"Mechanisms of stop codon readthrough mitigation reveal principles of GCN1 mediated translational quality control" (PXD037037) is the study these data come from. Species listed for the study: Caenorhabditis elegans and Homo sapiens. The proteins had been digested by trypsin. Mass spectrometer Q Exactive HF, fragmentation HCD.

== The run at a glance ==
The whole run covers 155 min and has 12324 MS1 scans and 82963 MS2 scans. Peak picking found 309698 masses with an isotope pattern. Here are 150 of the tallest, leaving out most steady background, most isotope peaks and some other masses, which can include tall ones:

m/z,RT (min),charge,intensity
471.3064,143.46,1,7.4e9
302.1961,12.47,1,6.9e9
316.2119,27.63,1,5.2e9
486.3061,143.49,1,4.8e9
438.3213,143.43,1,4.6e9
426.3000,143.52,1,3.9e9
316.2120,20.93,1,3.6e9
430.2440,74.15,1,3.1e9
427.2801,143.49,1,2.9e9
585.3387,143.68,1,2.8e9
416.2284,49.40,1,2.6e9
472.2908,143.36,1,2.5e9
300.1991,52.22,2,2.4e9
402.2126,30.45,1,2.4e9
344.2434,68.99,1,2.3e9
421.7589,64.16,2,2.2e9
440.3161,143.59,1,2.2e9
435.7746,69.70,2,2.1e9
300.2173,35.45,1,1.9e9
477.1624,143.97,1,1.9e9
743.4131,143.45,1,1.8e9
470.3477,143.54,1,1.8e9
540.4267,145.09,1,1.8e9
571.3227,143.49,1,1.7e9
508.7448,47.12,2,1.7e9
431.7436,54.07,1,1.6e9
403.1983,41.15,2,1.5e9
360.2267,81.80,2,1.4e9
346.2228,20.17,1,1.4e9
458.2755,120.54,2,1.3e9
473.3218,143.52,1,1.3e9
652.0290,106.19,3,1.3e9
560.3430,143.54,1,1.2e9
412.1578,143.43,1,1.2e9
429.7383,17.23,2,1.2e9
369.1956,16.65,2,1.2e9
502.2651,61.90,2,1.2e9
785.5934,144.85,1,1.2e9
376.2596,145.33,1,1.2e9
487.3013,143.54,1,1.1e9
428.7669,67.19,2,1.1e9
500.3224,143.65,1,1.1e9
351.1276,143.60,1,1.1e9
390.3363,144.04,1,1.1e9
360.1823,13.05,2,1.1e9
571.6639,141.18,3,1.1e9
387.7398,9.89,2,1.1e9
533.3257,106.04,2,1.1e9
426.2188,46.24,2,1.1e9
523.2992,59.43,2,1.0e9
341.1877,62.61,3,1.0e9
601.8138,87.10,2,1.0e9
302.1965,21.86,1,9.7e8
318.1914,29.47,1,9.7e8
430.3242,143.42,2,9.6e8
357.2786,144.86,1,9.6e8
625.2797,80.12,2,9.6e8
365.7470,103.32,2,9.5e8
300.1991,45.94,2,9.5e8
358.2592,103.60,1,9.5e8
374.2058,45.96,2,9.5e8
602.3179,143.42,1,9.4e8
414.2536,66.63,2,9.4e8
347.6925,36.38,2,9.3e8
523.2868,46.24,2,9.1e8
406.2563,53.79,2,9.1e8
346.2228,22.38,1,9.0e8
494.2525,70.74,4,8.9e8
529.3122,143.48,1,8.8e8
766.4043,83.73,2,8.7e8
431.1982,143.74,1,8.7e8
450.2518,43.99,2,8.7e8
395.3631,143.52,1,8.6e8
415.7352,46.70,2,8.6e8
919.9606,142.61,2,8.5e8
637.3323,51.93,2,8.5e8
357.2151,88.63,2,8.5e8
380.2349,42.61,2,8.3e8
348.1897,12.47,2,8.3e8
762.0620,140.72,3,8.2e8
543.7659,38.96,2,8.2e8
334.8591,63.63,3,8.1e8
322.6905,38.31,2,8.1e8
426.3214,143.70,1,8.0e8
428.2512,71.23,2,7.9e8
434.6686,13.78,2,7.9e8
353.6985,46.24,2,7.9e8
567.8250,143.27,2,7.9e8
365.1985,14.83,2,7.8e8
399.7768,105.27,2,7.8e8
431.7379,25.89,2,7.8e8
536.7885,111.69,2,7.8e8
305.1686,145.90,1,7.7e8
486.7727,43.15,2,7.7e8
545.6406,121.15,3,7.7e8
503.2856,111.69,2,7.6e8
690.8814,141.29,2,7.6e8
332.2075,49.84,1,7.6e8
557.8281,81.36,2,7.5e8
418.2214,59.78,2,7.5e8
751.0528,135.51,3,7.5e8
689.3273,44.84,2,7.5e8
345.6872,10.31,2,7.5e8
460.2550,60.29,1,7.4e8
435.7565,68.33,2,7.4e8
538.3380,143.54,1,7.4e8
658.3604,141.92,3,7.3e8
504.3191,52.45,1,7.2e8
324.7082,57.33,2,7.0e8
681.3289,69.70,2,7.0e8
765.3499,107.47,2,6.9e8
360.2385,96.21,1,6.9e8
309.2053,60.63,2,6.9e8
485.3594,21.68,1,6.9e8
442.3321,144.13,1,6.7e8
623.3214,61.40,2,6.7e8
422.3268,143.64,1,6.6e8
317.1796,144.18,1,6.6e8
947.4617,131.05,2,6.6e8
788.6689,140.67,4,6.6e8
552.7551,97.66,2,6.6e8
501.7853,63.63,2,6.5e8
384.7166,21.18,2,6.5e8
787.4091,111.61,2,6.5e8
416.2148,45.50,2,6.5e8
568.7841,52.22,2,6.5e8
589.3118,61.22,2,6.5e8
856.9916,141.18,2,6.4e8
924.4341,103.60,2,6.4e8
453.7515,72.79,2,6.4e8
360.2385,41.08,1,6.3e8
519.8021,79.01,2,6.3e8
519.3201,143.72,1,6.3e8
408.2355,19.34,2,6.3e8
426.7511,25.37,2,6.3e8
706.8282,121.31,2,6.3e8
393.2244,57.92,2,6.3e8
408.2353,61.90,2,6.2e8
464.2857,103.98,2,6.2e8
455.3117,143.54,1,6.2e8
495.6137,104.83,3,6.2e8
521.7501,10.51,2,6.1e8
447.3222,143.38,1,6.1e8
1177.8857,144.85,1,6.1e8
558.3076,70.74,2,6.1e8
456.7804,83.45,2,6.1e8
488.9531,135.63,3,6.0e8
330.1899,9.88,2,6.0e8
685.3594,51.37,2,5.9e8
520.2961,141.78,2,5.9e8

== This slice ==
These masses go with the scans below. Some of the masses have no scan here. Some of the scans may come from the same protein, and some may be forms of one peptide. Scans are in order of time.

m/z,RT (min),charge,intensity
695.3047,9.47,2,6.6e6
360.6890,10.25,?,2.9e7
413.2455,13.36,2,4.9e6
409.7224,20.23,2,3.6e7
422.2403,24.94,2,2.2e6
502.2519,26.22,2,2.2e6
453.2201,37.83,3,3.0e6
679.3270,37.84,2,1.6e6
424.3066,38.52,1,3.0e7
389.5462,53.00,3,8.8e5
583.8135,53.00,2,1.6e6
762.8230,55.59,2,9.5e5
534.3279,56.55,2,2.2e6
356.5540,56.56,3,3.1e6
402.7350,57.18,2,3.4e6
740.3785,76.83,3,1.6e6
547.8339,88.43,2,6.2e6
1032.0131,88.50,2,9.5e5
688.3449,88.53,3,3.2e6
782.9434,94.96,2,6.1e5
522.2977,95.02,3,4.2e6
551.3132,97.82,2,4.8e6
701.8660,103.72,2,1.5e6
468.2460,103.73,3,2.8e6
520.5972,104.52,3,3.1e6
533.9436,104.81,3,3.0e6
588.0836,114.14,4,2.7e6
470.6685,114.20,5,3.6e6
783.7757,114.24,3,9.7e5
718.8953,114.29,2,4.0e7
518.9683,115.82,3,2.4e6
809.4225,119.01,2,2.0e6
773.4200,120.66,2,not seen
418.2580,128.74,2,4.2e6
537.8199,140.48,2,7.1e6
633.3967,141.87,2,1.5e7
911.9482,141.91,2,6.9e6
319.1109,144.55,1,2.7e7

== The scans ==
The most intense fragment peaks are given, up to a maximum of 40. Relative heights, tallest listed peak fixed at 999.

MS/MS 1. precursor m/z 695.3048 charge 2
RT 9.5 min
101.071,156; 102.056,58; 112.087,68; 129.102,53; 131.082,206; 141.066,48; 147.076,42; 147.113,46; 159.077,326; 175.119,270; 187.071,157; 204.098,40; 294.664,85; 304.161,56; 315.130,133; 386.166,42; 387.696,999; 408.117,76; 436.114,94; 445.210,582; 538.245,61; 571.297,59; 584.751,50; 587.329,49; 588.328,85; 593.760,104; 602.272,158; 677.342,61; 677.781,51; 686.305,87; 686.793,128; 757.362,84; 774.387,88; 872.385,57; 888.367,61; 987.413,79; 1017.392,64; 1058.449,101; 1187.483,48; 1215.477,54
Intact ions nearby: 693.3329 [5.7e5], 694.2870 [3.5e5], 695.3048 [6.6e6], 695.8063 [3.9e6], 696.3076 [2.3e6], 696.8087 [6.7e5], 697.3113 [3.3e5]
Peak labels:
- immonium Q, 101.071
- immonium E, 102.056
- immonium R-NH3, 112.087
- a2, 159.077
- y1, 175.119
- b2, 187.071
- y2, 304.161
- b3, 315.130
- b4, 386.166
- y6²⁺, 387.696
- y7²⁺, 445.210
- y9²⁺, 538.245
- y4-NH3, 571.297
- y10-NH3²⁺, 593.760
- y10²⁺, 602.272
- parent-H2O²⁺, 686.305
- parent-NH3²⁺, 686.793
- y6-NH3, 757.362
- y6, 774.387
- y7-NH3, 872.385
- y8-NH3, 987.413
- y9-NH3, 1058.449
- b11, 1215.477
Possible sequences:
1. GEQADDGEQRER | near certain
From: Mitochondrial proton/calcium exchanger protein (letm-1, Q9XVM0)

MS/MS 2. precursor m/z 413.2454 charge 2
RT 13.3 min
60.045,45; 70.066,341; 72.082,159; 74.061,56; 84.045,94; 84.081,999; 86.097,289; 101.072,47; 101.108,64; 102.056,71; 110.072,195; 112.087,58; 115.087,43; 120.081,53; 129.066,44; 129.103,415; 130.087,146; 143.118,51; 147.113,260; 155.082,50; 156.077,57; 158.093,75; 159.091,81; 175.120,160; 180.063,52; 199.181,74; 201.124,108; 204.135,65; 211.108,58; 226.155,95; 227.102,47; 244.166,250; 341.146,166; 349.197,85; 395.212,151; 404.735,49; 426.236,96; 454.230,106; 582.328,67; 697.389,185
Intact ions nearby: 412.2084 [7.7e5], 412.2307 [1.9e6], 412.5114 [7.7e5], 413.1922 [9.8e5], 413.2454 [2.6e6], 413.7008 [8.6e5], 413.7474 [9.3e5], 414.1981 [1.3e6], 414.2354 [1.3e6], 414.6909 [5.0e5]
Peak labels:
- immonium P, 70.066
- immonium E-H2O, 84.045
- immonium K-NH3, 84.081
- immonium L/I, 86.097
- a1, 101.108
- immonium E, 102.056
- y1-H2O, 129.103
- y1-NH3, 130.087
- y1, 147.113
- b2, 226.155
- y2, 244.166
- int(PEN), 341.146
- y6²⁺, 349.197
- parent-NH3²⁺, 404.735
- int(PENL), 454.230
- b5, 582.328
- y6, 697.389
Possible sequences:
1. KPENLPK | near certain
From: C2H2-type domain-containing protein (znf-622, Q18037)

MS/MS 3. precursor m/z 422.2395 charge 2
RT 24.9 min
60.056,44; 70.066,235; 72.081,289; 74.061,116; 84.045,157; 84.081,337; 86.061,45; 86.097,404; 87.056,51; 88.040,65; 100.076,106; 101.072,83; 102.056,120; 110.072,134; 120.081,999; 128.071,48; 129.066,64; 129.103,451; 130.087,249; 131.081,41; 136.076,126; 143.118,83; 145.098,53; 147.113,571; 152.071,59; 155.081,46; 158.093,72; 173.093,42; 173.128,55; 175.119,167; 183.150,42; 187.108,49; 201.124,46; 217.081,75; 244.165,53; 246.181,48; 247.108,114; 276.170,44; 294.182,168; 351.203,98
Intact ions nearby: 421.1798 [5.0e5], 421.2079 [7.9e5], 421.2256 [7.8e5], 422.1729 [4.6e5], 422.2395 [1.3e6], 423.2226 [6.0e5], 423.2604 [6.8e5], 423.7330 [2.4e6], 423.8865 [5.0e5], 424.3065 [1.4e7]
Peak labels: none made
Possible sequences: unknown

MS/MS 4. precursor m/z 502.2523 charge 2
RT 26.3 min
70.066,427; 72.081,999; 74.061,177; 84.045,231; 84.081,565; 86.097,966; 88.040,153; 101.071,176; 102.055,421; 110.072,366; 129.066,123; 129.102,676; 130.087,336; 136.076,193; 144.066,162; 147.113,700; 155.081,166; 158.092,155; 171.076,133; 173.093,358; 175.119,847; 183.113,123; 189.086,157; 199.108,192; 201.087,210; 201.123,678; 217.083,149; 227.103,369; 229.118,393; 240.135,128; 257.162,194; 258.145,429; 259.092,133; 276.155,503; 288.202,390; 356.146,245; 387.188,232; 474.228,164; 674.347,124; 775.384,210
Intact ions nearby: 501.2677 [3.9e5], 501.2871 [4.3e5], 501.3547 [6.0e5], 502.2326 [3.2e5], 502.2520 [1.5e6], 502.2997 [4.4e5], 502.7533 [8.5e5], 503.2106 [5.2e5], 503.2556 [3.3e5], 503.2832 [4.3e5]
Peak labels:
- immonium V, 72.081
- immonium E-H2O, 84.045
- immonium K-NH3, 84.081
- immonium L/I, 86.097
- immonium Q, 101.071
- immonium E, 102.055
- y1-H2O, 129.102
- y1-NH3, 130.087
- y1, 147.113
- a2, 201.123
- b2, 229.118
- y2-H2O, 258.145
- int(EE), 259.092
- y2, 276.155
- y3-NH3, 387.188
- y6, 775.384
Possible sequences:
1. VEEELQEK | very likely
From: Phorbol-ester/DAG-type domain-containing protein (citk-1, Q9XVH4)

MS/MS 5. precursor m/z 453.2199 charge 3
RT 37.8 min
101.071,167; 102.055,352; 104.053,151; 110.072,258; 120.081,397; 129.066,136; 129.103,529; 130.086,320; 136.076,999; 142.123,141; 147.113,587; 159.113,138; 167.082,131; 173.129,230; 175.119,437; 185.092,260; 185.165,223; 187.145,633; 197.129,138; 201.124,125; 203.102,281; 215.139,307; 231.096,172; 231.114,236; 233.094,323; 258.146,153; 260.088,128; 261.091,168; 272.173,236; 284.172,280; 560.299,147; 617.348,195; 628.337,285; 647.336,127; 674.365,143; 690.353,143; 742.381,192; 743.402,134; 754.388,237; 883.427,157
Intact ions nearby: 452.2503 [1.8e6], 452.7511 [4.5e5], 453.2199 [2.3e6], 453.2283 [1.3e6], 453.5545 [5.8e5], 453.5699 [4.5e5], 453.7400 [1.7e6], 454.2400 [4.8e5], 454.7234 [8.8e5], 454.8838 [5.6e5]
Peak labels:
- immonium Q, 101.071
- immonium E, 102.055
- immonium M, 104.053
- immonium H, 110.072
- y1-H2O, 129.103
- y1-NH3, 130.086
- y1, 147.113
- a2, 187.145
- b2-H2O, 197.129
- b2, 215.139
- y2, 284.172
- y7, 754.388
- y8, 883.427
Possible sequences:
1. LTEMEGGQIDHK | very likely
From: Mitochondrial proton/calcium exchanger protein (letm-1, Q9XVM0)

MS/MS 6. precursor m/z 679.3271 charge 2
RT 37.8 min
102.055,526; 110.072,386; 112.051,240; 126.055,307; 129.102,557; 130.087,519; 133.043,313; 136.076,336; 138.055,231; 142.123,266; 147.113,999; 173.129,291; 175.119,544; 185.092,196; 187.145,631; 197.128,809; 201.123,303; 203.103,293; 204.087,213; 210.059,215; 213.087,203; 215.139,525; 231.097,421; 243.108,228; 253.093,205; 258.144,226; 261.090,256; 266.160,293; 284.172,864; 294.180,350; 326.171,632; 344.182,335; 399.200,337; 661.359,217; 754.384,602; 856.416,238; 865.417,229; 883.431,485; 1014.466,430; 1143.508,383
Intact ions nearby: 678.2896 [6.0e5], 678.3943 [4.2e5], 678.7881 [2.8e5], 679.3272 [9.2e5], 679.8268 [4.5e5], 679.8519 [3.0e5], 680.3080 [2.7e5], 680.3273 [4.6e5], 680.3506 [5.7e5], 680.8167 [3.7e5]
Same neutral mass as scan 5, in a different charge state and at about the same time. Shared peaks include scan 5's b2, y1, y2, y7 and y8.
Peak labels:
- immonium E, 102.055
- immonium H, 110.072
- y1-H2O, 129.102
- y1-NH3, 130.087
- y1, 147.113
- a2, 187.145
- b2-H2O, 197.128
- int(TE-CO), 203.103
- int(TE-H2O), 213.087
- b2, 215.139
- int(TE), 231.097
- int(GGQ), 243.108
- int(DH), 253.093
- int(EM), 261.090
- y2-H2O, 266.160
- y2, 284.172
- b3-H2O, 326.171
- b3, 344.182
- y3, 399.200
- y7, 754.384
- y8-H2O, 865.417
- y8, 883.431
- y9, 1014.466
- y10, 1143.508
Possible sequences:
1. LTEMEGGQIDHK | near certain
From: Mitochondrial proton/calcium exchanger protein (letm-1, Q9XVM0)

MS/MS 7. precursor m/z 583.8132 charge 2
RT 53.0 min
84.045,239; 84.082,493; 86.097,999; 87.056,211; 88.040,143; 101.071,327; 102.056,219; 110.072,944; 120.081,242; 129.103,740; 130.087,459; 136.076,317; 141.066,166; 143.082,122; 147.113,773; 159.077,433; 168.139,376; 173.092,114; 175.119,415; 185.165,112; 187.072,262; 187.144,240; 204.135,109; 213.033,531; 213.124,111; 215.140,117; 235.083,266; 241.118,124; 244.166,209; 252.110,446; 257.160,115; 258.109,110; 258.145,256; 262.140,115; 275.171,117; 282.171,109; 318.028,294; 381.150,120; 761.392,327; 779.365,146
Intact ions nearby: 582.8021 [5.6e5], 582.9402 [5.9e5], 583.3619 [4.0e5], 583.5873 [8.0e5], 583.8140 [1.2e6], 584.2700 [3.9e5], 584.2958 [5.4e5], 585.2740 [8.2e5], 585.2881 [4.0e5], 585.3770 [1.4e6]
Peak labels:
- immonium E-H2O, 84.045
- immonium K-NH3, 84.082
- immonium L/I, 86.097
- a1, 87.056
- immonium D, 88.040
- immonium Q, 101.071
- immonium E, 102.056
- immonium H, 110.072
- y1-H2O, 129.103
- y1-NH3, 130.087
- y1, 147.113
- b2-NH3, 235.083
- b2, 252.110
- y2-H2O, 257.160
- y2-NH3, 258.145
- y2, 275.171
- b3, 381.150
- b7, 779.365
Possible sequences:
1. NHEAVDLLQK | near certain
From: Serine/threonine kinase NLK (lit-1, Q9U9Y8)

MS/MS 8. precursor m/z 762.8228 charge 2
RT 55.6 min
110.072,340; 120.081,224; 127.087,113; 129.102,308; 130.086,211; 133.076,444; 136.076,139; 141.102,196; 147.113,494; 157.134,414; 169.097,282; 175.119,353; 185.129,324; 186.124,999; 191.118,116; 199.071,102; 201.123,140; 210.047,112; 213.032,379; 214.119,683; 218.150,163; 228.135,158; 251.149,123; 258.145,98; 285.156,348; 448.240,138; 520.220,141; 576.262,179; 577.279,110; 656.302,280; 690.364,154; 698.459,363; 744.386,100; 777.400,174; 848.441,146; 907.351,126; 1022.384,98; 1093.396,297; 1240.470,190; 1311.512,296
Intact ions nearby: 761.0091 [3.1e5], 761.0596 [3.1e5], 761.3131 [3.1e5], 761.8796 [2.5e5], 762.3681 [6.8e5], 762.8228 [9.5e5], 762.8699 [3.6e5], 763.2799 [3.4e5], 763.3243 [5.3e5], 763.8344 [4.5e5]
Peak labels:
- immonium F, 120.081
- y1-H2O, 129.102
- y1-NH3, 130.086
- y1, 147.113
- a2, 186.124
- b2, 214.119
- y2-H2O, 258.145
- b3, 285.156
- y4, 520.220
- y7, 907.351
- y8, 1022.384
- y9, 1093.396
- y10, 1240.470
- y11, 1311.512
Possible sequences:
1. NVAFADEEEDEEK | near certain
From: Mitogen-activated protein kinase pmk-1 (pmk-1, Q17446)
Apparently also in the isolation window: ALESM[+15.9949]QASLETEAK, 2+, precursor 762.37. Ions: b2 185.129, y2 218.150, y4 448.240, y5 577.279, y6 690.364, y7 777.400

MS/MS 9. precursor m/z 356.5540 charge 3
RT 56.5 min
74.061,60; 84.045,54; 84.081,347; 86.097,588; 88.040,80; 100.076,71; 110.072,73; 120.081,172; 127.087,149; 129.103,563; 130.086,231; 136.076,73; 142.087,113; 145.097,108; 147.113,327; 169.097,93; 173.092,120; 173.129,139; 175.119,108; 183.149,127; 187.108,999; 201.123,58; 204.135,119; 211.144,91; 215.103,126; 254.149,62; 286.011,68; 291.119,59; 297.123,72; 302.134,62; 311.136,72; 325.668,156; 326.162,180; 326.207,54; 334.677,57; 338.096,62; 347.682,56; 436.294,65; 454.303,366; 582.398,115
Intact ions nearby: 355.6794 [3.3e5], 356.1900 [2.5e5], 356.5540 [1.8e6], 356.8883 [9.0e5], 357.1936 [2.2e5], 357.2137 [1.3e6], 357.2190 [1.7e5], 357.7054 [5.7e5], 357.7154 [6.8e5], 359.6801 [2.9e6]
Peak labels:
- y1²⁺, 74.061
- immonium K-NH3, 84.081
- immonium L/I, 86.097
- a1, 88.040
- y1-H2O, 129.103
- y1-NH3, 130.086
- int(AT-CO), 145.097
- y1, 147.113
- int(AT), 173.092
- int(TV-CO), 173.129
- int(PL-CO), 183.149
- a2, 187.108
- int(TV), 201.123
- int(PL), 211.144
- b2, 215.103
- y4-H2O, 436.294
- y4, 454.303
- y5, 582.398
Possible sequences:
1. DVATVKPPLK | very likely
From: Mitochondrial proton/calcium exchanger protein (letm-1, Q9XVM0)

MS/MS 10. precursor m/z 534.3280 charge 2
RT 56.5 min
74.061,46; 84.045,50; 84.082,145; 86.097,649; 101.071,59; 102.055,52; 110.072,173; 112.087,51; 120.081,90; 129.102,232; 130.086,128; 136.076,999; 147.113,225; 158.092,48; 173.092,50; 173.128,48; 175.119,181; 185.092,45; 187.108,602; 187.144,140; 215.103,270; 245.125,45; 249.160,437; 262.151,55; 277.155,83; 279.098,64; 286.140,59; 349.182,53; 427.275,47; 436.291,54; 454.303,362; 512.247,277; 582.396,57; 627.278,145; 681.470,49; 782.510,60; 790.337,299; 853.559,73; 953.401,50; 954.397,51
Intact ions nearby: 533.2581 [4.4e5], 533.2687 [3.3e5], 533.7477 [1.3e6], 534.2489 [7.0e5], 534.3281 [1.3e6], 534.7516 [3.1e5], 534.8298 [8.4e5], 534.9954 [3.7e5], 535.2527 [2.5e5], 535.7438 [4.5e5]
The same neutral mass as scan 9, in a different charge state and at about the same time. Recurring here: scan 9's b2, y1, y4 and y5.
Peak labels:
- immonium T, 74.061
- immonium K-NH3, 84.082
- immonium L/I, 86.097
- y1-H2O, 129.102
- y1-NH3, 130.086
- y1, 147.113
- a2, 187.108
- b2, 215.103
- b3, 286.140
- y8²⁺, 427.275
- y4-H2O, 436.291
- y4, 454.303
- y5, 582.396
- y6, 681.470
- y7, 782.510
- y8, 853.559
Possible sequences:
1. DVATVKPPLK | near certain
From: Mitochondrial proton/calcium exchanger protein (letm-1, Q9XVM0)
Apparently also in the isolation window: LYYDYSSR, 2+, precursor 533.75. Ions: y1 175.119, y2 262.151, b2 277.155, y3 349.182, y4 512.247, y5 627.278, y6 790.337, y7 953.401

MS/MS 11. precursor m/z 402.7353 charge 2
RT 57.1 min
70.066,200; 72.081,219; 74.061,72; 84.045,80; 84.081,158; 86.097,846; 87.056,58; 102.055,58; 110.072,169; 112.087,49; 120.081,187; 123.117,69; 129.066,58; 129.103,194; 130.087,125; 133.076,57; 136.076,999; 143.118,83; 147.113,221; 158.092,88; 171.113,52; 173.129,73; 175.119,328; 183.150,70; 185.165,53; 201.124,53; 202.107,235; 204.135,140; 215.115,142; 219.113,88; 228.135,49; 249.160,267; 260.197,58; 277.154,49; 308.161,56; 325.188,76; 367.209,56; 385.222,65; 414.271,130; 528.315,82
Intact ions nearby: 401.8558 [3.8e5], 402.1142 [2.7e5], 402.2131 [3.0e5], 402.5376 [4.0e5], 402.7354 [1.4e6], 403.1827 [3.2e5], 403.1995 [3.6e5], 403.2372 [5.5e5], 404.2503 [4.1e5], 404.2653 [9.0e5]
Peak labels:
- immonium P, 70.066
- immonium K-NH3, 84.081
- immonium L/I, 86.097
- immonium N, 87.056
- y1-H2O, 129.103
- y1-NH3, 130.087
- immonium Y, 136.076
- int(IG-CO), 143.118
- y1, 147.113
- int(IG), 171.113
- y2, 204.135
- int(LN), 228.135
- a2, 249.160
- b2, 277.154
- int(LNP), 325.188
- y4, 414.271
- y5, 528.315
Possible sequences:
1. YLNPIGK | very likely
From: Large ribosomal subunit protein bL28m (mrpl-28, O76606)

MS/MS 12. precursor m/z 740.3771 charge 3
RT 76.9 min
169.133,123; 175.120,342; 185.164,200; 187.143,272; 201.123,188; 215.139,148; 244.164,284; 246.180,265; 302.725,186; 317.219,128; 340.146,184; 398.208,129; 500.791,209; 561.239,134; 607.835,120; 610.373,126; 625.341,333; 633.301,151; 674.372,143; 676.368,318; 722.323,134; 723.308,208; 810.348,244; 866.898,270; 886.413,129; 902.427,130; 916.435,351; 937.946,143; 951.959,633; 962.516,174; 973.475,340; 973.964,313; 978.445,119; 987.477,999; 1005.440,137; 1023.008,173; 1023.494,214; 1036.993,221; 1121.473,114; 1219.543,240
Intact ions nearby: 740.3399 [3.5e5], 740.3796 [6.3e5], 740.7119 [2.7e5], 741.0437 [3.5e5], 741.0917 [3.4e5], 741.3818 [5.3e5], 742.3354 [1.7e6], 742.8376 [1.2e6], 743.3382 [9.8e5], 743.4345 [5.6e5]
Peak labels:
- y5²⁺, 244.164
- y2, 246.180
- y3, 317.219
- y9²⁺, 500.791
- y11²⁺, 607.835
- b14²⁺, 810.348
- b15²⁺, 866.898
- b16²⁺, 916.435
- b17²⁺, 951.959
- b18-H2O²⁺, 978.445
- b18²⁺, 987.477
- b9, 1005.440
- y19-H2O²⁺, 1023.008
- y19-NH3²⁺, 1023.494
- b19²⁺, 1036.993
- b11, 1219.543
Possible sequences:
1. RTTTEESAEVDDRELVAAVK | very likely
From: Cohesin subunit scc-3 (scc-3, Q19555)

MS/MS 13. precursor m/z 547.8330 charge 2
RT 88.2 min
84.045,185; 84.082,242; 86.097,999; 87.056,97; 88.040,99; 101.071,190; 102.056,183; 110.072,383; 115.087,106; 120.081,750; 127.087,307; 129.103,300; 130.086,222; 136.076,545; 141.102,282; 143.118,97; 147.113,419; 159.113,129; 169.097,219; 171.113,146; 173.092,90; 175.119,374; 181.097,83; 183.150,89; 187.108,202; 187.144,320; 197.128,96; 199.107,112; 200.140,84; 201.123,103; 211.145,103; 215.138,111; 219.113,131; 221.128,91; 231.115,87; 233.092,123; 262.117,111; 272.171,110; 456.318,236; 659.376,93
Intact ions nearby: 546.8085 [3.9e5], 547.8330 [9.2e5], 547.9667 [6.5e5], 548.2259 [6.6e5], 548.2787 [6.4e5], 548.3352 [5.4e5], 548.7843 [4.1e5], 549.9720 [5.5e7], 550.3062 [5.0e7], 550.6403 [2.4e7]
Peak labels:
- immonium K-NH3, 84.082
- immonium L/I, 86.097
- immonium N, 87.056
- y1-H2O, 129.103
- y1-NH3, 130.086
- a2, 141.102
- y1, 147.113
- b2, 169.097
- y4, 456.318
Possible sequences:
1. APTAANIPLVK | very likely
From: Cohesin subunit scc-3 (scc-3, Q19555)

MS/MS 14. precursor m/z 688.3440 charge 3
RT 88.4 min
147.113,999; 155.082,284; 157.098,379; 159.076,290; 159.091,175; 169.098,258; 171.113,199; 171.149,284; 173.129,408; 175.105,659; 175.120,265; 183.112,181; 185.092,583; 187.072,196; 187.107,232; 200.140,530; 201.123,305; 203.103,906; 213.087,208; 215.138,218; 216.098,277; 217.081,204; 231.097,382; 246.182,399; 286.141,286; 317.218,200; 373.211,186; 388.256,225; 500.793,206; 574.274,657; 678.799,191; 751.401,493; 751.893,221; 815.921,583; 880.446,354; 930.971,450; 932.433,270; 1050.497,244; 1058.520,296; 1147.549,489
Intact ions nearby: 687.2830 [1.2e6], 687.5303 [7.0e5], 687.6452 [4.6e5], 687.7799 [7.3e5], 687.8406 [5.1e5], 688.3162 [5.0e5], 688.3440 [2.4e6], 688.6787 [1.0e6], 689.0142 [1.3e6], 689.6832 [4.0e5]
Against scan 12, this peptide measures about 156.10 Da lighter. Recurring here: scan 12's y2, y3 and y9²⁺.
Peak labels:
- y1, 147.113
- int(SA), 159.076
- int(VA), 171.113
- a2, 175.105
- b2-H2O, 185.092
- b2, 203.103
- int(TE-H2O), 213.087
- int(ES), 217.081
- int(TE), 231.097
- y2, 246.182
- b3-H2O, 286.141
- y3, 317.218
- y4, 388.256
- y9²⁺, 500.793
- y14²⁺, 751.401
- y15²⁺, 815.921
- y16²⁺, 880.446
- y17²⁺, 930.971
Possible sequences:
1. TTTEESAEVDDRELVAAVK | near certain
From: Cohesin subunit scc-3 (scc-3, Q19555)

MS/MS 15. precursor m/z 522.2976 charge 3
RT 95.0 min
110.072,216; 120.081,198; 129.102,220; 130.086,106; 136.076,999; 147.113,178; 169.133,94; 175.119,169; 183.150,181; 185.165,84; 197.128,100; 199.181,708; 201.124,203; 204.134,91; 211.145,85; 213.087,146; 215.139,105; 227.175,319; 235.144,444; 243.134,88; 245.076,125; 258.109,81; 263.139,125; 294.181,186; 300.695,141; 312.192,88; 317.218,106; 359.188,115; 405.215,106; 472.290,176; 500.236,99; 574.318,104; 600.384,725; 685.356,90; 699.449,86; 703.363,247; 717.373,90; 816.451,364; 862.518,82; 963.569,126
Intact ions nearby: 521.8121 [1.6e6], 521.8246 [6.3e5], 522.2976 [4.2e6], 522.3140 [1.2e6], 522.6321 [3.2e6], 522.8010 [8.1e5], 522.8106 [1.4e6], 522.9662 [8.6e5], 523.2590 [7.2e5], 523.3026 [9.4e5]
Peak labels:
- y1-H2O, 129.102
- y1-NH3, 130.086
- immonium Y, 136.076
- y1, 147.113
- int(VP-CO), 169.133
- int(PI-CO), 183.150
- int(VP), 197.128
- int(VT), 201.124
- int(PI), 211.145
- int(IT), 215.139
- a2, 235.144
- b2, 263.139
- int(PIT-H2O), 294.181
- y5²⁺, 300.695
- int(PIT), 312.192
- y5, 600.384
- b6-H2O, 685.356
- y6, 699.449
- b6, 703.363
- y7, 862.518
- y8, 963.569
Possible sequences:
1. YVEPITYVPVTRK | near certain
From: Aspartic protease 4 (asp-4, Q21966)

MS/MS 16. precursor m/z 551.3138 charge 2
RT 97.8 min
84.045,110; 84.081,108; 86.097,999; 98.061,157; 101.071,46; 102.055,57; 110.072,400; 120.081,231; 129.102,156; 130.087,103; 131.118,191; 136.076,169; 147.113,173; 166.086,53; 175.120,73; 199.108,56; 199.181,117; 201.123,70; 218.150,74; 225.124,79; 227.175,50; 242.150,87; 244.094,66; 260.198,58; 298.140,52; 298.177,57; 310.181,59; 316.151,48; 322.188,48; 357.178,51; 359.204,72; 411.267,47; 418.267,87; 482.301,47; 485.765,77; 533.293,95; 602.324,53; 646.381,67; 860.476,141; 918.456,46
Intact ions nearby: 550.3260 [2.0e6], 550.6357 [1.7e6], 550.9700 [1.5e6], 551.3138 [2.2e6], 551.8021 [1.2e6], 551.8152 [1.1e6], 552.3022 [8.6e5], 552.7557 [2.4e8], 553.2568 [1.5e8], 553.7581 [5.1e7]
Peak labels:
- immonium Q-NH3, 84.045
- immonium K-NH3, 84.081
- immonium L/I, 86.097
- immonium Q, 101.071
- y1-H2O, 129.102
- y1-NH3, 130.087
- y1, 147.113
- y2-NH3, 201.123
- y2, 218.150
- b2-NH3, 225.124
- b2, 242.150
- int(QD), 244.094
- int(IDS-H2O), 298.140
- int(IDS), 316.151
- b3, 357.178
- y4, 418.267
- y9-H2O²⁺, 485.765
- y5, 533.293
- y6, 646.381
- y8, 860.476
Possible sequences:
1. IQDVIDSLAK | near certain
From: Mitochondrial proton/calcium exchanger protein (letm-1, Q9XVM0)

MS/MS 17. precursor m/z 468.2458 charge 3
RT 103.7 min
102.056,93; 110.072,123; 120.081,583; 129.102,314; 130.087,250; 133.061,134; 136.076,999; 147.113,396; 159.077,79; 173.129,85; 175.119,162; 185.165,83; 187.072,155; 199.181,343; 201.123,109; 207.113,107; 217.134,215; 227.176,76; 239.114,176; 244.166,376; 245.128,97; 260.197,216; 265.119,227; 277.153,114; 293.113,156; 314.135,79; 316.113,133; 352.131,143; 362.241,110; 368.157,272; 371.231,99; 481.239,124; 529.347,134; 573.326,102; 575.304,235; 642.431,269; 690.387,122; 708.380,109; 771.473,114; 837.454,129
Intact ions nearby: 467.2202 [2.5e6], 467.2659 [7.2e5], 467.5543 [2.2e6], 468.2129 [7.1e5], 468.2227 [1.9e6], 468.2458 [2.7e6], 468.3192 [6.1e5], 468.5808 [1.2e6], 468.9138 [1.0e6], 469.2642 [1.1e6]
Peak labels:
- immonium E, 102.056
- immonium H, 110.072
- immonium F, 120.081
- y1-H2O, 129.102
- y1-NH3, 130.087
- y1, 147.113
- b2, 239.114
- y2, 260.197
- int(GEE), 316.113
- b3, 368.157
- y3-H2O, 371.231
- b4, 481.239
- y5, 575.304
Possible sequences:
1. THEIFSIGEELK | near certain
From: Phorbol-ester/DAG-type domain-containing protein (citk-1, Q9XVH4)

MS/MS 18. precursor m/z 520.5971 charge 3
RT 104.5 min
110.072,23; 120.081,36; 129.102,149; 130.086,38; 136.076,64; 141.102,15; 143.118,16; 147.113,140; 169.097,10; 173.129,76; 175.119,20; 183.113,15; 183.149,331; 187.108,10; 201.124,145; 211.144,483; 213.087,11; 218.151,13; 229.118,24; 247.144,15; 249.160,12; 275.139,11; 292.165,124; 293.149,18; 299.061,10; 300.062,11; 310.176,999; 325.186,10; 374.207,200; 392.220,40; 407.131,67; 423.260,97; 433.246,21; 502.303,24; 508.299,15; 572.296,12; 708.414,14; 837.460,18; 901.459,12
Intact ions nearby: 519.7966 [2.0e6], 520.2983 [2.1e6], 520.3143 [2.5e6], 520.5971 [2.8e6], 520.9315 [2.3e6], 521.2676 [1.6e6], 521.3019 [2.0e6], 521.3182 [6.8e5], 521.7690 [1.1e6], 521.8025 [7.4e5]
Peak labels:
- immonium H, 110.072
- y1, 175.119
- a2, 201.124
- b2, 229.118
- y4-CH4SO, 508.299
- y4, 572.296
- y6-CH4SO, 708.414
- y7-CH4SO, 837.460
- y7, 901.459
Possible sequences:
1. DLETSIETVHLM[+15.9949]R | very likely
From: Cohesin subunit scc-3 (scc-3, Q19555)

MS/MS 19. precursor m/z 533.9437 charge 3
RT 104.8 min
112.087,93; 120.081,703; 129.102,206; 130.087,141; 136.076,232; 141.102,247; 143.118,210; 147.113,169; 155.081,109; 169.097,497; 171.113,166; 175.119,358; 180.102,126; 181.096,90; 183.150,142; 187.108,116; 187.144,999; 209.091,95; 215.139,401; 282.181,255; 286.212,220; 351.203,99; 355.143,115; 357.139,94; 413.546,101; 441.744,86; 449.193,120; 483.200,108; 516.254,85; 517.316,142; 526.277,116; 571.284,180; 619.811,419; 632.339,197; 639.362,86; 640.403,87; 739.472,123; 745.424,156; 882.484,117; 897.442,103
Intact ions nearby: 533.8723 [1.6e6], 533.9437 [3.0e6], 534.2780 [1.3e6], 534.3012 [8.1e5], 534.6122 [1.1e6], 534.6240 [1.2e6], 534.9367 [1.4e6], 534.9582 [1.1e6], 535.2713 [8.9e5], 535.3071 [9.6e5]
Peak labels:
- immonium R-NH3, 112.087
- immonium F, 120.081
- int(PG), 155.081
- y1, 175.119
- a2, 187.144
- b2, 215.139
- int(PGSD), 357.139
- y11³⁺, 413.546
- y7²⁺, 441.744
- y4, 517.316
- y10²⁺, 571.284
- y11²⁺, 619.811
- y5, 632.339
- y6, 745.424
- y7, 882.484
Possible sequences:
1. TLFPGSDHIDQLTR | near certain
From: Mitogen-activated protein kinase pmk-1 (pmk-1, Q17446)

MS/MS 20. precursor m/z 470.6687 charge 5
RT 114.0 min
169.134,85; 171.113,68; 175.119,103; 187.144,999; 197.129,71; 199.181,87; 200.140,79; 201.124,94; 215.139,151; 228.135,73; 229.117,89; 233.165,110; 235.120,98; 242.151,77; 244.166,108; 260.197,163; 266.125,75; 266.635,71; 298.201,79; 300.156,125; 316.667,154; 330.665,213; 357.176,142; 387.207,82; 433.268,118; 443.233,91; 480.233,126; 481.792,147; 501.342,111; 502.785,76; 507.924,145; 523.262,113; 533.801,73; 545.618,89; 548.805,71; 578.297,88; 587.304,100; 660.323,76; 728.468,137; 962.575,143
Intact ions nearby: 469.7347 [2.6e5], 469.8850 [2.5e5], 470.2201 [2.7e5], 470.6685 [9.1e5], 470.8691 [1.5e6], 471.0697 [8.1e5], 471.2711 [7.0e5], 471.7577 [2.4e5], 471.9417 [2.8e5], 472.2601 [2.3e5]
Peak labels:
- int(LG), 171.113
- a2, 187.144
- b2-H2O, 197.129
- int(NI-CO), 200.140
- int(TV), 201.124
- b2, 215.139
- int(NI), 228.135
- int(PH), 235.120
- int(LQ), 242.151
- y2, 260.197
- int(AGH), 266.125
- int(LGE), 300.156
- y7²⁺, 433.268
- y8²⁺, 481.792
- y4, 501.342
- b12-H2O²⁺, 578.297
- b12²⁺, 587.304
- y6, 728.468
- y8, 962.575
Possible sequences:
1. TIAGHGTVHLGEITPHNILQLK | very likely
From: N-terminal methionine N(alpha)-acetyltransferase NatE (CELE_F40F4.7, Q20220)

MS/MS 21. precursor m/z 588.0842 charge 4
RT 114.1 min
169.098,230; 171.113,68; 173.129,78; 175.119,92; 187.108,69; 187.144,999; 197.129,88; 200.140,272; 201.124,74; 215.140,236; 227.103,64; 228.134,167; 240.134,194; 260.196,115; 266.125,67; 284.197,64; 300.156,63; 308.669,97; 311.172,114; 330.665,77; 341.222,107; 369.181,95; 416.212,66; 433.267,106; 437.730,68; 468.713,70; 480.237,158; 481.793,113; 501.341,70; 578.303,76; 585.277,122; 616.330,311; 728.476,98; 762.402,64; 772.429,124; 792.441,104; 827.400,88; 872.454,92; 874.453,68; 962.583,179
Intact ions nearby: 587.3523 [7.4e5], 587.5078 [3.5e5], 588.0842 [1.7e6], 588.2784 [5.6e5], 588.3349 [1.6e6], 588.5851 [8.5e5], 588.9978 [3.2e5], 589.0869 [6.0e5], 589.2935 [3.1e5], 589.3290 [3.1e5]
The same neutral mass as scan 20, at another charge and at about the same time. Shared peaks include that scan's b2, y2, y4, y6, y7²⁺, y8 and y8²⁺.
Peak labels:
- int(LG), 171.113
- int(TV-CO), 173.129
- a2, 187.144
- b2-H2O, 197.129
- int(NI-CO), 200.140
- int(TV), 201.124
- b2, 215.140
- int(NI), 228.134
- y2, 260.196
- int(AGH), 266.125
- int(LGE), 300.156
- int(NIL), 341.222
- y7²⁺, 433.267
- b9²⁺, 437.730
- y8²⁺, 481.793
- y4, 501.341
- b12-H2O²⁺, 578.303
- y6, 728.476
- b9, 874.453
- y8, 962.583
Possible sequences:
1. TIAGHGTVHLGEITPHNILQLK | very likely
From: N-terminal methionine N(alpha)-acetyltransferase NatE (CELE_F40F4.7, Q20220)

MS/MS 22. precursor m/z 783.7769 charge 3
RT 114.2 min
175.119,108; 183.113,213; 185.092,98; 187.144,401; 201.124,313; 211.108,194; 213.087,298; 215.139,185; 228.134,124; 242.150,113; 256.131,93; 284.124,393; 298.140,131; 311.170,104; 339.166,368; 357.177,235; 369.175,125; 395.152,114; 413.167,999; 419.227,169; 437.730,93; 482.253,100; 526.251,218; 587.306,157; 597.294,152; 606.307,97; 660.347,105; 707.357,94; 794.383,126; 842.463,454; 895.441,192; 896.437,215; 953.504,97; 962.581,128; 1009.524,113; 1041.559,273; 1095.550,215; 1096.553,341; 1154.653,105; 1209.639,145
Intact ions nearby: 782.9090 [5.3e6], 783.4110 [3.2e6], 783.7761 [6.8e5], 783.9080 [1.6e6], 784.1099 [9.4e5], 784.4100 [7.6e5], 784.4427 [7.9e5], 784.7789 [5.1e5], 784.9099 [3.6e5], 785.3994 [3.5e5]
Same neutral mass as scan 21, in a different charge state and at about the same time. The peaks in common include that scan's b2, b9²⁺ and y8.
Peak labels:
- a2, 187.144
- b2, 215.139
- b9²⁺, 437.730
- b12²⁺, 587.306
- y8, 962.581
Possible sequences:
1. TIAGHGTVHLGEITPHNILQLK | toss-up
From: N-terminal methionine N(alpha)-acetyltransferase NatE (CELE_F40F4.7, Q20220), if the peptide is right

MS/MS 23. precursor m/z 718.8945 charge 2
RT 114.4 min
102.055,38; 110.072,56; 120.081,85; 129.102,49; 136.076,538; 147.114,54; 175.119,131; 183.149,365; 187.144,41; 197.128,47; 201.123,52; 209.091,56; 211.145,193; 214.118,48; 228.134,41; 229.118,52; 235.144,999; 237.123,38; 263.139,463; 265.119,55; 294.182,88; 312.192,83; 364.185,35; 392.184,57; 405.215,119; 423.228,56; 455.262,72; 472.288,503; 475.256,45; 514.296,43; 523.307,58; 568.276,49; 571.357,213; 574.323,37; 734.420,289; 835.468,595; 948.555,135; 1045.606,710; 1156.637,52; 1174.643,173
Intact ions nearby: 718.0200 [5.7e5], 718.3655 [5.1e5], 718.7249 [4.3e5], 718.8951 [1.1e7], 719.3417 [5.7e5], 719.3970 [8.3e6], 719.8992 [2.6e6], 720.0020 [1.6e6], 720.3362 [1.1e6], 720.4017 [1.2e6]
Against scan 15, the neutral mass is about 128.10 Da lighter. Recurring here: scan 15's b2. Shifted by that mass: that scan's y5 to 472.288 (y4 here), y6 to 571.357 (y5 here), y7 to 734.420 (y6 here), y8 to 835.468 (y7 here).
Peak labels:
- immonium E, 102.055
- immonium Y, 136.076
- y1, 175.119
- int(PI-CO), 183.149
- int(VP), 197.128
- int(VT), 201.123
- int(PI), 211.145
- int(VE), 229.118
- a2, 235.144
- int(TY-CO), 237.123
- b2, 263.139
- int(TY), 265.119
- int(PIT-H2O), 294.182
- int(PIT), 312.192
- a3, 364.185
- b3, 392.184
- y4-NH3, 455.262
- y4, 472.288
- int(PITY), 475.256
- y9-H2O²⁺, 514.296
- y9²⁺, 523.307
- y5, 571.357
- int(PITYV), 574.323
- y6, 734.420
- y7, 835.468
- y8, 948.555
- y9, 1045.606
- y10-H2O, 1156.637
- y10, 1174.643
Possible sequences:
1. YVEPITYVPVTR | near certain
From: Aspartic protease 4 (asp-4, Q21966)

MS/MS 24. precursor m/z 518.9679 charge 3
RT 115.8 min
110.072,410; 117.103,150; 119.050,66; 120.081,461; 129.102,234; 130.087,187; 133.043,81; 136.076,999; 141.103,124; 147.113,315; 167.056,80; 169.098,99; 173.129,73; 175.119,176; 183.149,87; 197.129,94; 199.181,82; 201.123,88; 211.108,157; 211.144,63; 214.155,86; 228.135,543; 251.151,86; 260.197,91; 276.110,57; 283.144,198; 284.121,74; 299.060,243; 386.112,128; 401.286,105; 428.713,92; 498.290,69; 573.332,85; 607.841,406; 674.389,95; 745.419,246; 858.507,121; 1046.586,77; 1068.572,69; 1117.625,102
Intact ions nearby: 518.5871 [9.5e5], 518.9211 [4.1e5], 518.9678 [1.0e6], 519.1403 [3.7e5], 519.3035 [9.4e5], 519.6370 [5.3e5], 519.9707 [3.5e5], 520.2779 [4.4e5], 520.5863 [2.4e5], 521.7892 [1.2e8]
Peak labels:
- y1-H2O, 129.102
- y1-NH3, 130.087
- y1, 147.113
- b2-NH3, 211.108
- b2, 228.135
- y2, 260.197
- y11²⁺, 607.841
- y9, 1046.586
- y10, 1117.625
Possible sequences:
1. VQIPADSTLRDVLK | very likely
From: Ubiquitin-related modifier 1 homolog (urm-1, B3CKG1)

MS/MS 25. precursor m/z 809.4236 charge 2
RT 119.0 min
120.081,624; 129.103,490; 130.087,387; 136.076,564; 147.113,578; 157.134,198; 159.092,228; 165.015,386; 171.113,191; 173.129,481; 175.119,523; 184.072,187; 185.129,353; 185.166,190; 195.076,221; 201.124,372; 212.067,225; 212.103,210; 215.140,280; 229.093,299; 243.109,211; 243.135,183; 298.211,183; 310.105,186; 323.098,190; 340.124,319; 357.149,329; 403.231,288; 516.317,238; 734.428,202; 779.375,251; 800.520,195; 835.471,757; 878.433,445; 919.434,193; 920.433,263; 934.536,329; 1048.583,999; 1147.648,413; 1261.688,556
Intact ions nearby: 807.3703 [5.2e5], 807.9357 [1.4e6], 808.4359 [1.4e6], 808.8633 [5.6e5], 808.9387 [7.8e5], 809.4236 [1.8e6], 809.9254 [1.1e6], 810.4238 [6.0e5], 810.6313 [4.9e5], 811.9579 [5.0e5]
Peak labels:
- immonium F, 120.081
- int(VT-CO), 173.129
- y1, 175.119
- int(VT), 201.124
- b2-NH3, 212.067
- int(EI-CO), 215.140
- b2, 229.093
- int(NQ), 243.109
- int(EI), 243.135
- b3-NH3, 340.124
- b3, 357.149
- y4, 516.317
- y6, 734.428
- y7, 835.471
- y8, 934.536
- y9, 1048.583
- y10, 1147.648
- y11, 1261.688
Possible sequences:
1. NNQNVNVTFAEIVR | near certain
From: small monomeric GTPase (rap-2, O17599)

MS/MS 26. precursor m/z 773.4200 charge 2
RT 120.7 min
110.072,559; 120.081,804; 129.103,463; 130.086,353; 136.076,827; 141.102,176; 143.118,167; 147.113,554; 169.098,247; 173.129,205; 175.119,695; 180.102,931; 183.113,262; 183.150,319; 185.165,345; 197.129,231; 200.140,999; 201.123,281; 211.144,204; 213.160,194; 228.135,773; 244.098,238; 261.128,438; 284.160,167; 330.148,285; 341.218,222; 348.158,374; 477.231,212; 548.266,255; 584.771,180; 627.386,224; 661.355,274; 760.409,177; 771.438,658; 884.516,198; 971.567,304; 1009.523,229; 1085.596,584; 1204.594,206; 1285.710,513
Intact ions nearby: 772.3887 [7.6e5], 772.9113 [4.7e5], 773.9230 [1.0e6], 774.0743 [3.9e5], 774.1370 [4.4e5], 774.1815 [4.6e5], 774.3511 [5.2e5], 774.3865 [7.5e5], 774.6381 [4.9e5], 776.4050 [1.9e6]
Peak labels:
- y1, 175.119
- b2-CH4SO, 197.129
- b2, 261.128
- b3-CH4SO, 284.160
- b3-H2O, 330.148
- b3, 348.158
- y5, 627.386
- y7, 771.438
- y8, 884.516
- y9, 971.567
- y10, 1085.596
- y12, 1285.710
Possible sequences:
1. LM[+15.9949]SINSLGSPEILR | near certain
From: Mitochondrial proton/calcium exchanger protein (letm-1, Q9XVM0)

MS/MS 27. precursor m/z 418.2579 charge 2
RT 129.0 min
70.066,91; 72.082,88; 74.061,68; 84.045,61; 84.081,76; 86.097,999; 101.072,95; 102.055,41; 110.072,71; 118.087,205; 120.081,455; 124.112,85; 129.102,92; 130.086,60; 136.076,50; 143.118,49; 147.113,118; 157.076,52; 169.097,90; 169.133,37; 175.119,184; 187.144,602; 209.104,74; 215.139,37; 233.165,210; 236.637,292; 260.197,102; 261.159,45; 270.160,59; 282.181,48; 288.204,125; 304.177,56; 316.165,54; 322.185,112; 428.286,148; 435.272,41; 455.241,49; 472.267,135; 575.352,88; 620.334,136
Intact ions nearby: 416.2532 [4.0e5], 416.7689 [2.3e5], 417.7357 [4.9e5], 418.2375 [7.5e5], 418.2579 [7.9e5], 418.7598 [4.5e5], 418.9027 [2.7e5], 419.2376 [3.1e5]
Peak labels:
- immonium P, 70.066
- immonium K-NH3, 84.081
- immonium L/I, 86.097
- immonium F, 120.081
- y1-H2O, 129.102
- y1-NH3, 130.086
- y1, 147.113
- int(PA), 169.097
- a2, 233.165
- y2, 260.197
- b2, 261.159
- int(PAL), 282.181
- int(FPA), 316.165
- y4, 428.286
- y5, 575.352
Possible sequences:
1. LFFPALK | likely
From: Large ribosomal subunit protein bL28m (mrpl-28, O76606), if the peptide is right

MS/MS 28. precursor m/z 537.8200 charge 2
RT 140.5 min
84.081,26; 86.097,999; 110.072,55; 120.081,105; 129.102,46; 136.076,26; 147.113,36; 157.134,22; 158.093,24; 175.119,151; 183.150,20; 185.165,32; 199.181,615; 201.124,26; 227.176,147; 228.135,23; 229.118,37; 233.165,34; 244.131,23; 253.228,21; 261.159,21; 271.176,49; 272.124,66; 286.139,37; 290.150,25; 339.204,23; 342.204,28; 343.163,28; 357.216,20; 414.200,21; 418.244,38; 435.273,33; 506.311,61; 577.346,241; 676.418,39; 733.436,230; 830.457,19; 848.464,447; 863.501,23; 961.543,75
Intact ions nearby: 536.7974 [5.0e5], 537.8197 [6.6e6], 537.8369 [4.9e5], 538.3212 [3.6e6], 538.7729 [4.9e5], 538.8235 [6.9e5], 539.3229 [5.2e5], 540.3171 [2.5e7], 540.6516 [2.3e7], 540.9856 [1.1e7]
Peak labels:
- immonium L/I, 86.097
- immonium F, 120.081
- y1-NH3, 158.093
- y1, 175.119
- a2, 199.181
- int(LD-CO), 201.124
- b2, 227.176
- int(GVA), 228.135
- int(LD), 229.118
- int(FI-CO), 233.165
- int(FI), 261.159
- y2-NH3, 271.176
- int(DGV), 272.124
- int(LDG), 286.139
- int(AAF), 290.150
- b3, 342.204
- int(DGVA), 343.163
- y3-NH3, 418.244
- y3, 435.273
- y4, 506.311
- y5, 577.346
- y6, 676.418
- y7, 733.436
- y8-H2O, 830.457
- y8, 848.464
- y9, 961.543
Possible sequences:
1. LLDGVAAFIR | near certain
From: Cohesin subunit scc-3 (scc-3, Q19555)

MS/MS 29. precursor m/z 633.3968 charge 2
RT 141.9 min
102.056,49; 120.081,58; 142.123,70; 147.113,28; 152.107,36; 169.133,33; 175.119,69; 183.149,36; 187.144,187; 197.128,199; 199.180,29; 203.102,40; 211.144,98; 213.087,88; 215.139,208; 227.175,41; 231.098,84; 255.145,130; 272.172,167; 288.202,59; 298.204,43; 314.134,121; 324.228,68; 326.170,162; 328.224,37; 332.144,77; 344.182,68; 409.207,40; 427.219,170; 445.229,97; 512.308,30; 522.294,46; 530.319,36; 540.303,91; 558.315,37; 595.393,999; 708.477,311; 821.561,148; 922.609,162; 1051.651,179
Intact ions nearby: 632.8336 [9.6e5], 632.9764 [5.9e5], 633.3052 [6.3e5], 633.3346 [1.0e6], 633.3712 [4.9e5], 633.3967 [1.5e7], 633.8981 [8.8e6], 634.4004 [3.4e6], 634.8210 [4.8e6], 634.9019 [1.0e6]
Peak labels:
- immonium E, 102.056
- y1, 175.119
- int(IP-CO), 183.149
- a2, 187.144
- b2-H2O, 197.128
- int(LI-CO), 199.180
- int(TE-CO), 203.102
- int(IP), 211.144
- int(TE-H2O), 213.087
- b2, 215.139
- int(LI), 227.175
- int(TE), 231.098
- y2-NH3, 255.145
- y2, 272.172
- int(TET-H2O), 314.134
- int(LIP), 324.228
- b3-H2O, 326.170
- int(TLI), 328.224
- int(TET), 332.144
- b3, 344.182
- b4-H2O, 427.219
- b4, 445.229
- a5, 530.319
- b5-H2O, 540.303
- b5, 558.315
- y5, 595.393
- y6, 708.477
- y7, 821.561
- y8, 922.609
- y9, 1051.651
Possible sequences:
1. LTETLIPLIPR | near certain
From: Cohesin subunit scc-3 (scc-3, Q19555)

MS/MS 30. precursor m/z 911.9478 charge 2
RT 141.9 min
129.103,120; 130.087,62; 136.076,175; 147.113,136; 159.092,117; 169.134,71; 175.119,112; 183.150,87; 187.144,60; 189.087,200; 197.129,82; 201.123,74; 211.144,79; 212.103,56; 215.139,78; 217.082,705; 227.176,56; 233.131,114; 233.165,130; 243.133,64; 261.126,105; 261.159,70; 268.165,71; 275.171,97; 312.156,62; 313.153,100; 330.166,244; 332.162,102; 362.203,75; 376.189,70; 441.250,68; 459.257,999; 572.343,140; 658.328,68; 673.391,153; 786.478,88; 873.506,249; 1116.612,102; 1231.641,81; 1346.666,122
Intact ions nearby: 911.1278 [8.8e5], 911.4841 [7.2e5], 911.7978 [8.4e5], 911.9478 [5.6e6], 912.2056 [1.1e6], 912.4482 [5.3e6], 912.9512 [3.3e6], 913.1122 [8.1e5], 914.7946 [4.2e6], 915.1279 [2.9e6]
Peak labels:
- y1-H2O, 129.103
- y1-NH3, 130.087
- y1, 147.113
- immonium W, 159.092
- int(LP-CO), 183.150
- int(LT-CO), 187.144
- a2, 189.087
- int(LT-H2O), 197.129
- y2-NH3, 201.123
- int(LP), 211.144
- int(LT), 215.139
- b2, 217.082
- int(LF-CO), 233.165
- int(EL), 243.133
- int(LF), 261.159
- y3, 275.171
- b3-H2O, 312.156
- int(PSGA), 313.153
- b3, 330.166
- y4, 362.203
- int(LFD), 376.189
- y5-H2O, 441.250
- y5, 459.257
- y6, 572.343
- y7, 673.391
- y8, 786.478
- y9, 873.506
- y11, 1116.612
- y12, 1231.641
- y13, 1346.666
Possible sequences:
1. SELFDDGWSLTLPSGAK | near certain
From: C2H2-type domain-containing protein (znf-622, Q18037)

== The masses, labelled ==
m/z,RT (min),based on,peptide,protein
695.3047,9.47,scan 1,GEQADDGEQRER,letm-1
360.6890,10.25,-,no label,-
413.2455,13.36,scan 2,KPENLPK,znf-622
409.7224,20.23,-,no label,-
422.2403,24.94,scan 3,no label,-
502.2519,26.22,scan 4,VEEELQEK,citk-1
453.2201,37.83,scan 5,LTEMEGGQIDHK,letm-1
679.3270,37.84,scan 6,LTEMEGGQIDHK,letm-1
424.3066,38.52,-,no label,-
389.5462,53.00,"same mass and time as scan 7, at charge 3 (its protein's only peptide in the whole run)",NHEAVDLLQK,lit-1 (rests on one peptide)
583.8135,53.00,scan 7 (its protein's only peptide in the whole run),NHEAVDLLQK,lit-1 (rests on one peptide)
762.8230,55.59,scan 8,NVAFADEEEDEEK,pmk-1
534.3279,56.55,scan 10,DVATVKPPLK,letm-1
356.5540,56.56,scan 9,DVATVKPPLK,letm-1
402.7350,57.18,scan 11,YLNPIGK,mrpl-28
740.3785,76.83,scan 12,RTTTEESAEVDDRELVAAVK,scc-3
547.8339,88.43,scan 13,APTAANIPLVK,scc-3
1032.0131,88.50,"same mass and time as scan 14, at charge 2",TTTEESAEVDDRELVAAVK,scc-3
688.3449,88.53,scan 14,TTTEESAEVDDRELVAAVK,scc-3
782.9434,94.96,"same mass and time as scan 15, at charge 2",YVEPITYVPVTRK,asp-4
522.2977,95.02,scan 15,YVEPITYVPVTRK,asp-4
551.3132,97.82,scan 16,IQDVIDSLAK,letm-1
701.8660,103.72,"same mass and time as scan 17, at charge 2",THEIFSIGEELK,citk-1
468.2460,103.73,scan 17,THEIFSIGEELK,citk-1
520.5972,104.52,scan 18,DLETSIETVHLM[+15.9949]R,scc-3
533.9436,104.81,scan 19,TLFPGSDHIDQLTR,pmk-1
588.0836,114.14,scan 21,TIAGHGTVHLGEITPHNILQLK,N-terminal methionine N(alpha)-acetyltransferase NatE (Q20220)
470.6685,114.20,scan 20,TIAGHGTVHLGEITPHNILQLK,N-terminal methionine N(alpha)-acetyltransferase NatE (Q20220)
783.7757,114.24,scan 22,TIAGHGTVHLGEITPHNILQLK (uncertain),"N-terminal methionine N(alpha)-acetyltransferase NatE (Q20220), if the peptide is right"
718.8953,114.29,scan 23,YVEPITYVPVTR,asp-4
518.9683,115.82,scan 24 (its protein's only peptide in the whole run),VQIPADSTLRDVLK,urm-1 (rests on one peptide)
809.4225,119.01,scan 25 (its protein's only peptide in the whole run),NNQNVNVTFAEIVR,rap-2 (rests on one peptide)
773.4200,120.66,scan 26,LM[+15.9949]SINSLGSPEILR,letm-1
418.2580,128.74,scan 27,LFFPALK (uncertain),"mrpl-28, if the peptide is right"
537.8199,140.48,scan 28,LLDGVAAFIR,scc-3
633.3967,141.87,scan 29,LTETLIPLIPR,scc-3
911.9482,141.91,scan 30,SELFDDGWSLTLPSGAK,znf-622
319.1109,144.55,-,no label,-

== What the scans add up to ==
- Scans 1, 5, 6, 9, 10, 16 and 26: 5 peptides of Mitochondrial proton/calcium exchanger protein (letm-1, Q9XVM0). These scans cover residues 83-92, 272-285, 393-404, 606-615 and 621-632 of its 784 residues.
- Scans 2 and 30: 2 peptides of C2H2-type domain-containing protein (znf-622, Q18037). These scans cover residues 116-122 and 271-287 of its 375 residues.
- Scans 4 and 17: 2 peptides of Phorbol-ester/DAG-type domain-containing protein (citk-1, Q9XVH4). These scans cover residues 161-172 and 617-624 of its 1256 residues.
- Scans 8 and 19: 2 peptides of Mitogen-activated protein kinase pmk-1 (pmk-1, Q17446). These scans cover residues 232-245 and 362-374 of its 377 residues.
- Scans 12, 13, 14, 18, 28 and 29: 6 peptides of Cohesin subunit scc-3 (scc-3, Q19555). These scans cover residues 98-117, 410-422, 473-483, 580-590 and 673-682 of its 1096 residues.
- Scans 15 and 23: 2 peptides of Aspartic protease 4 (asp-4, Q21966). These scans cover residues 259-271 of its 444 residues.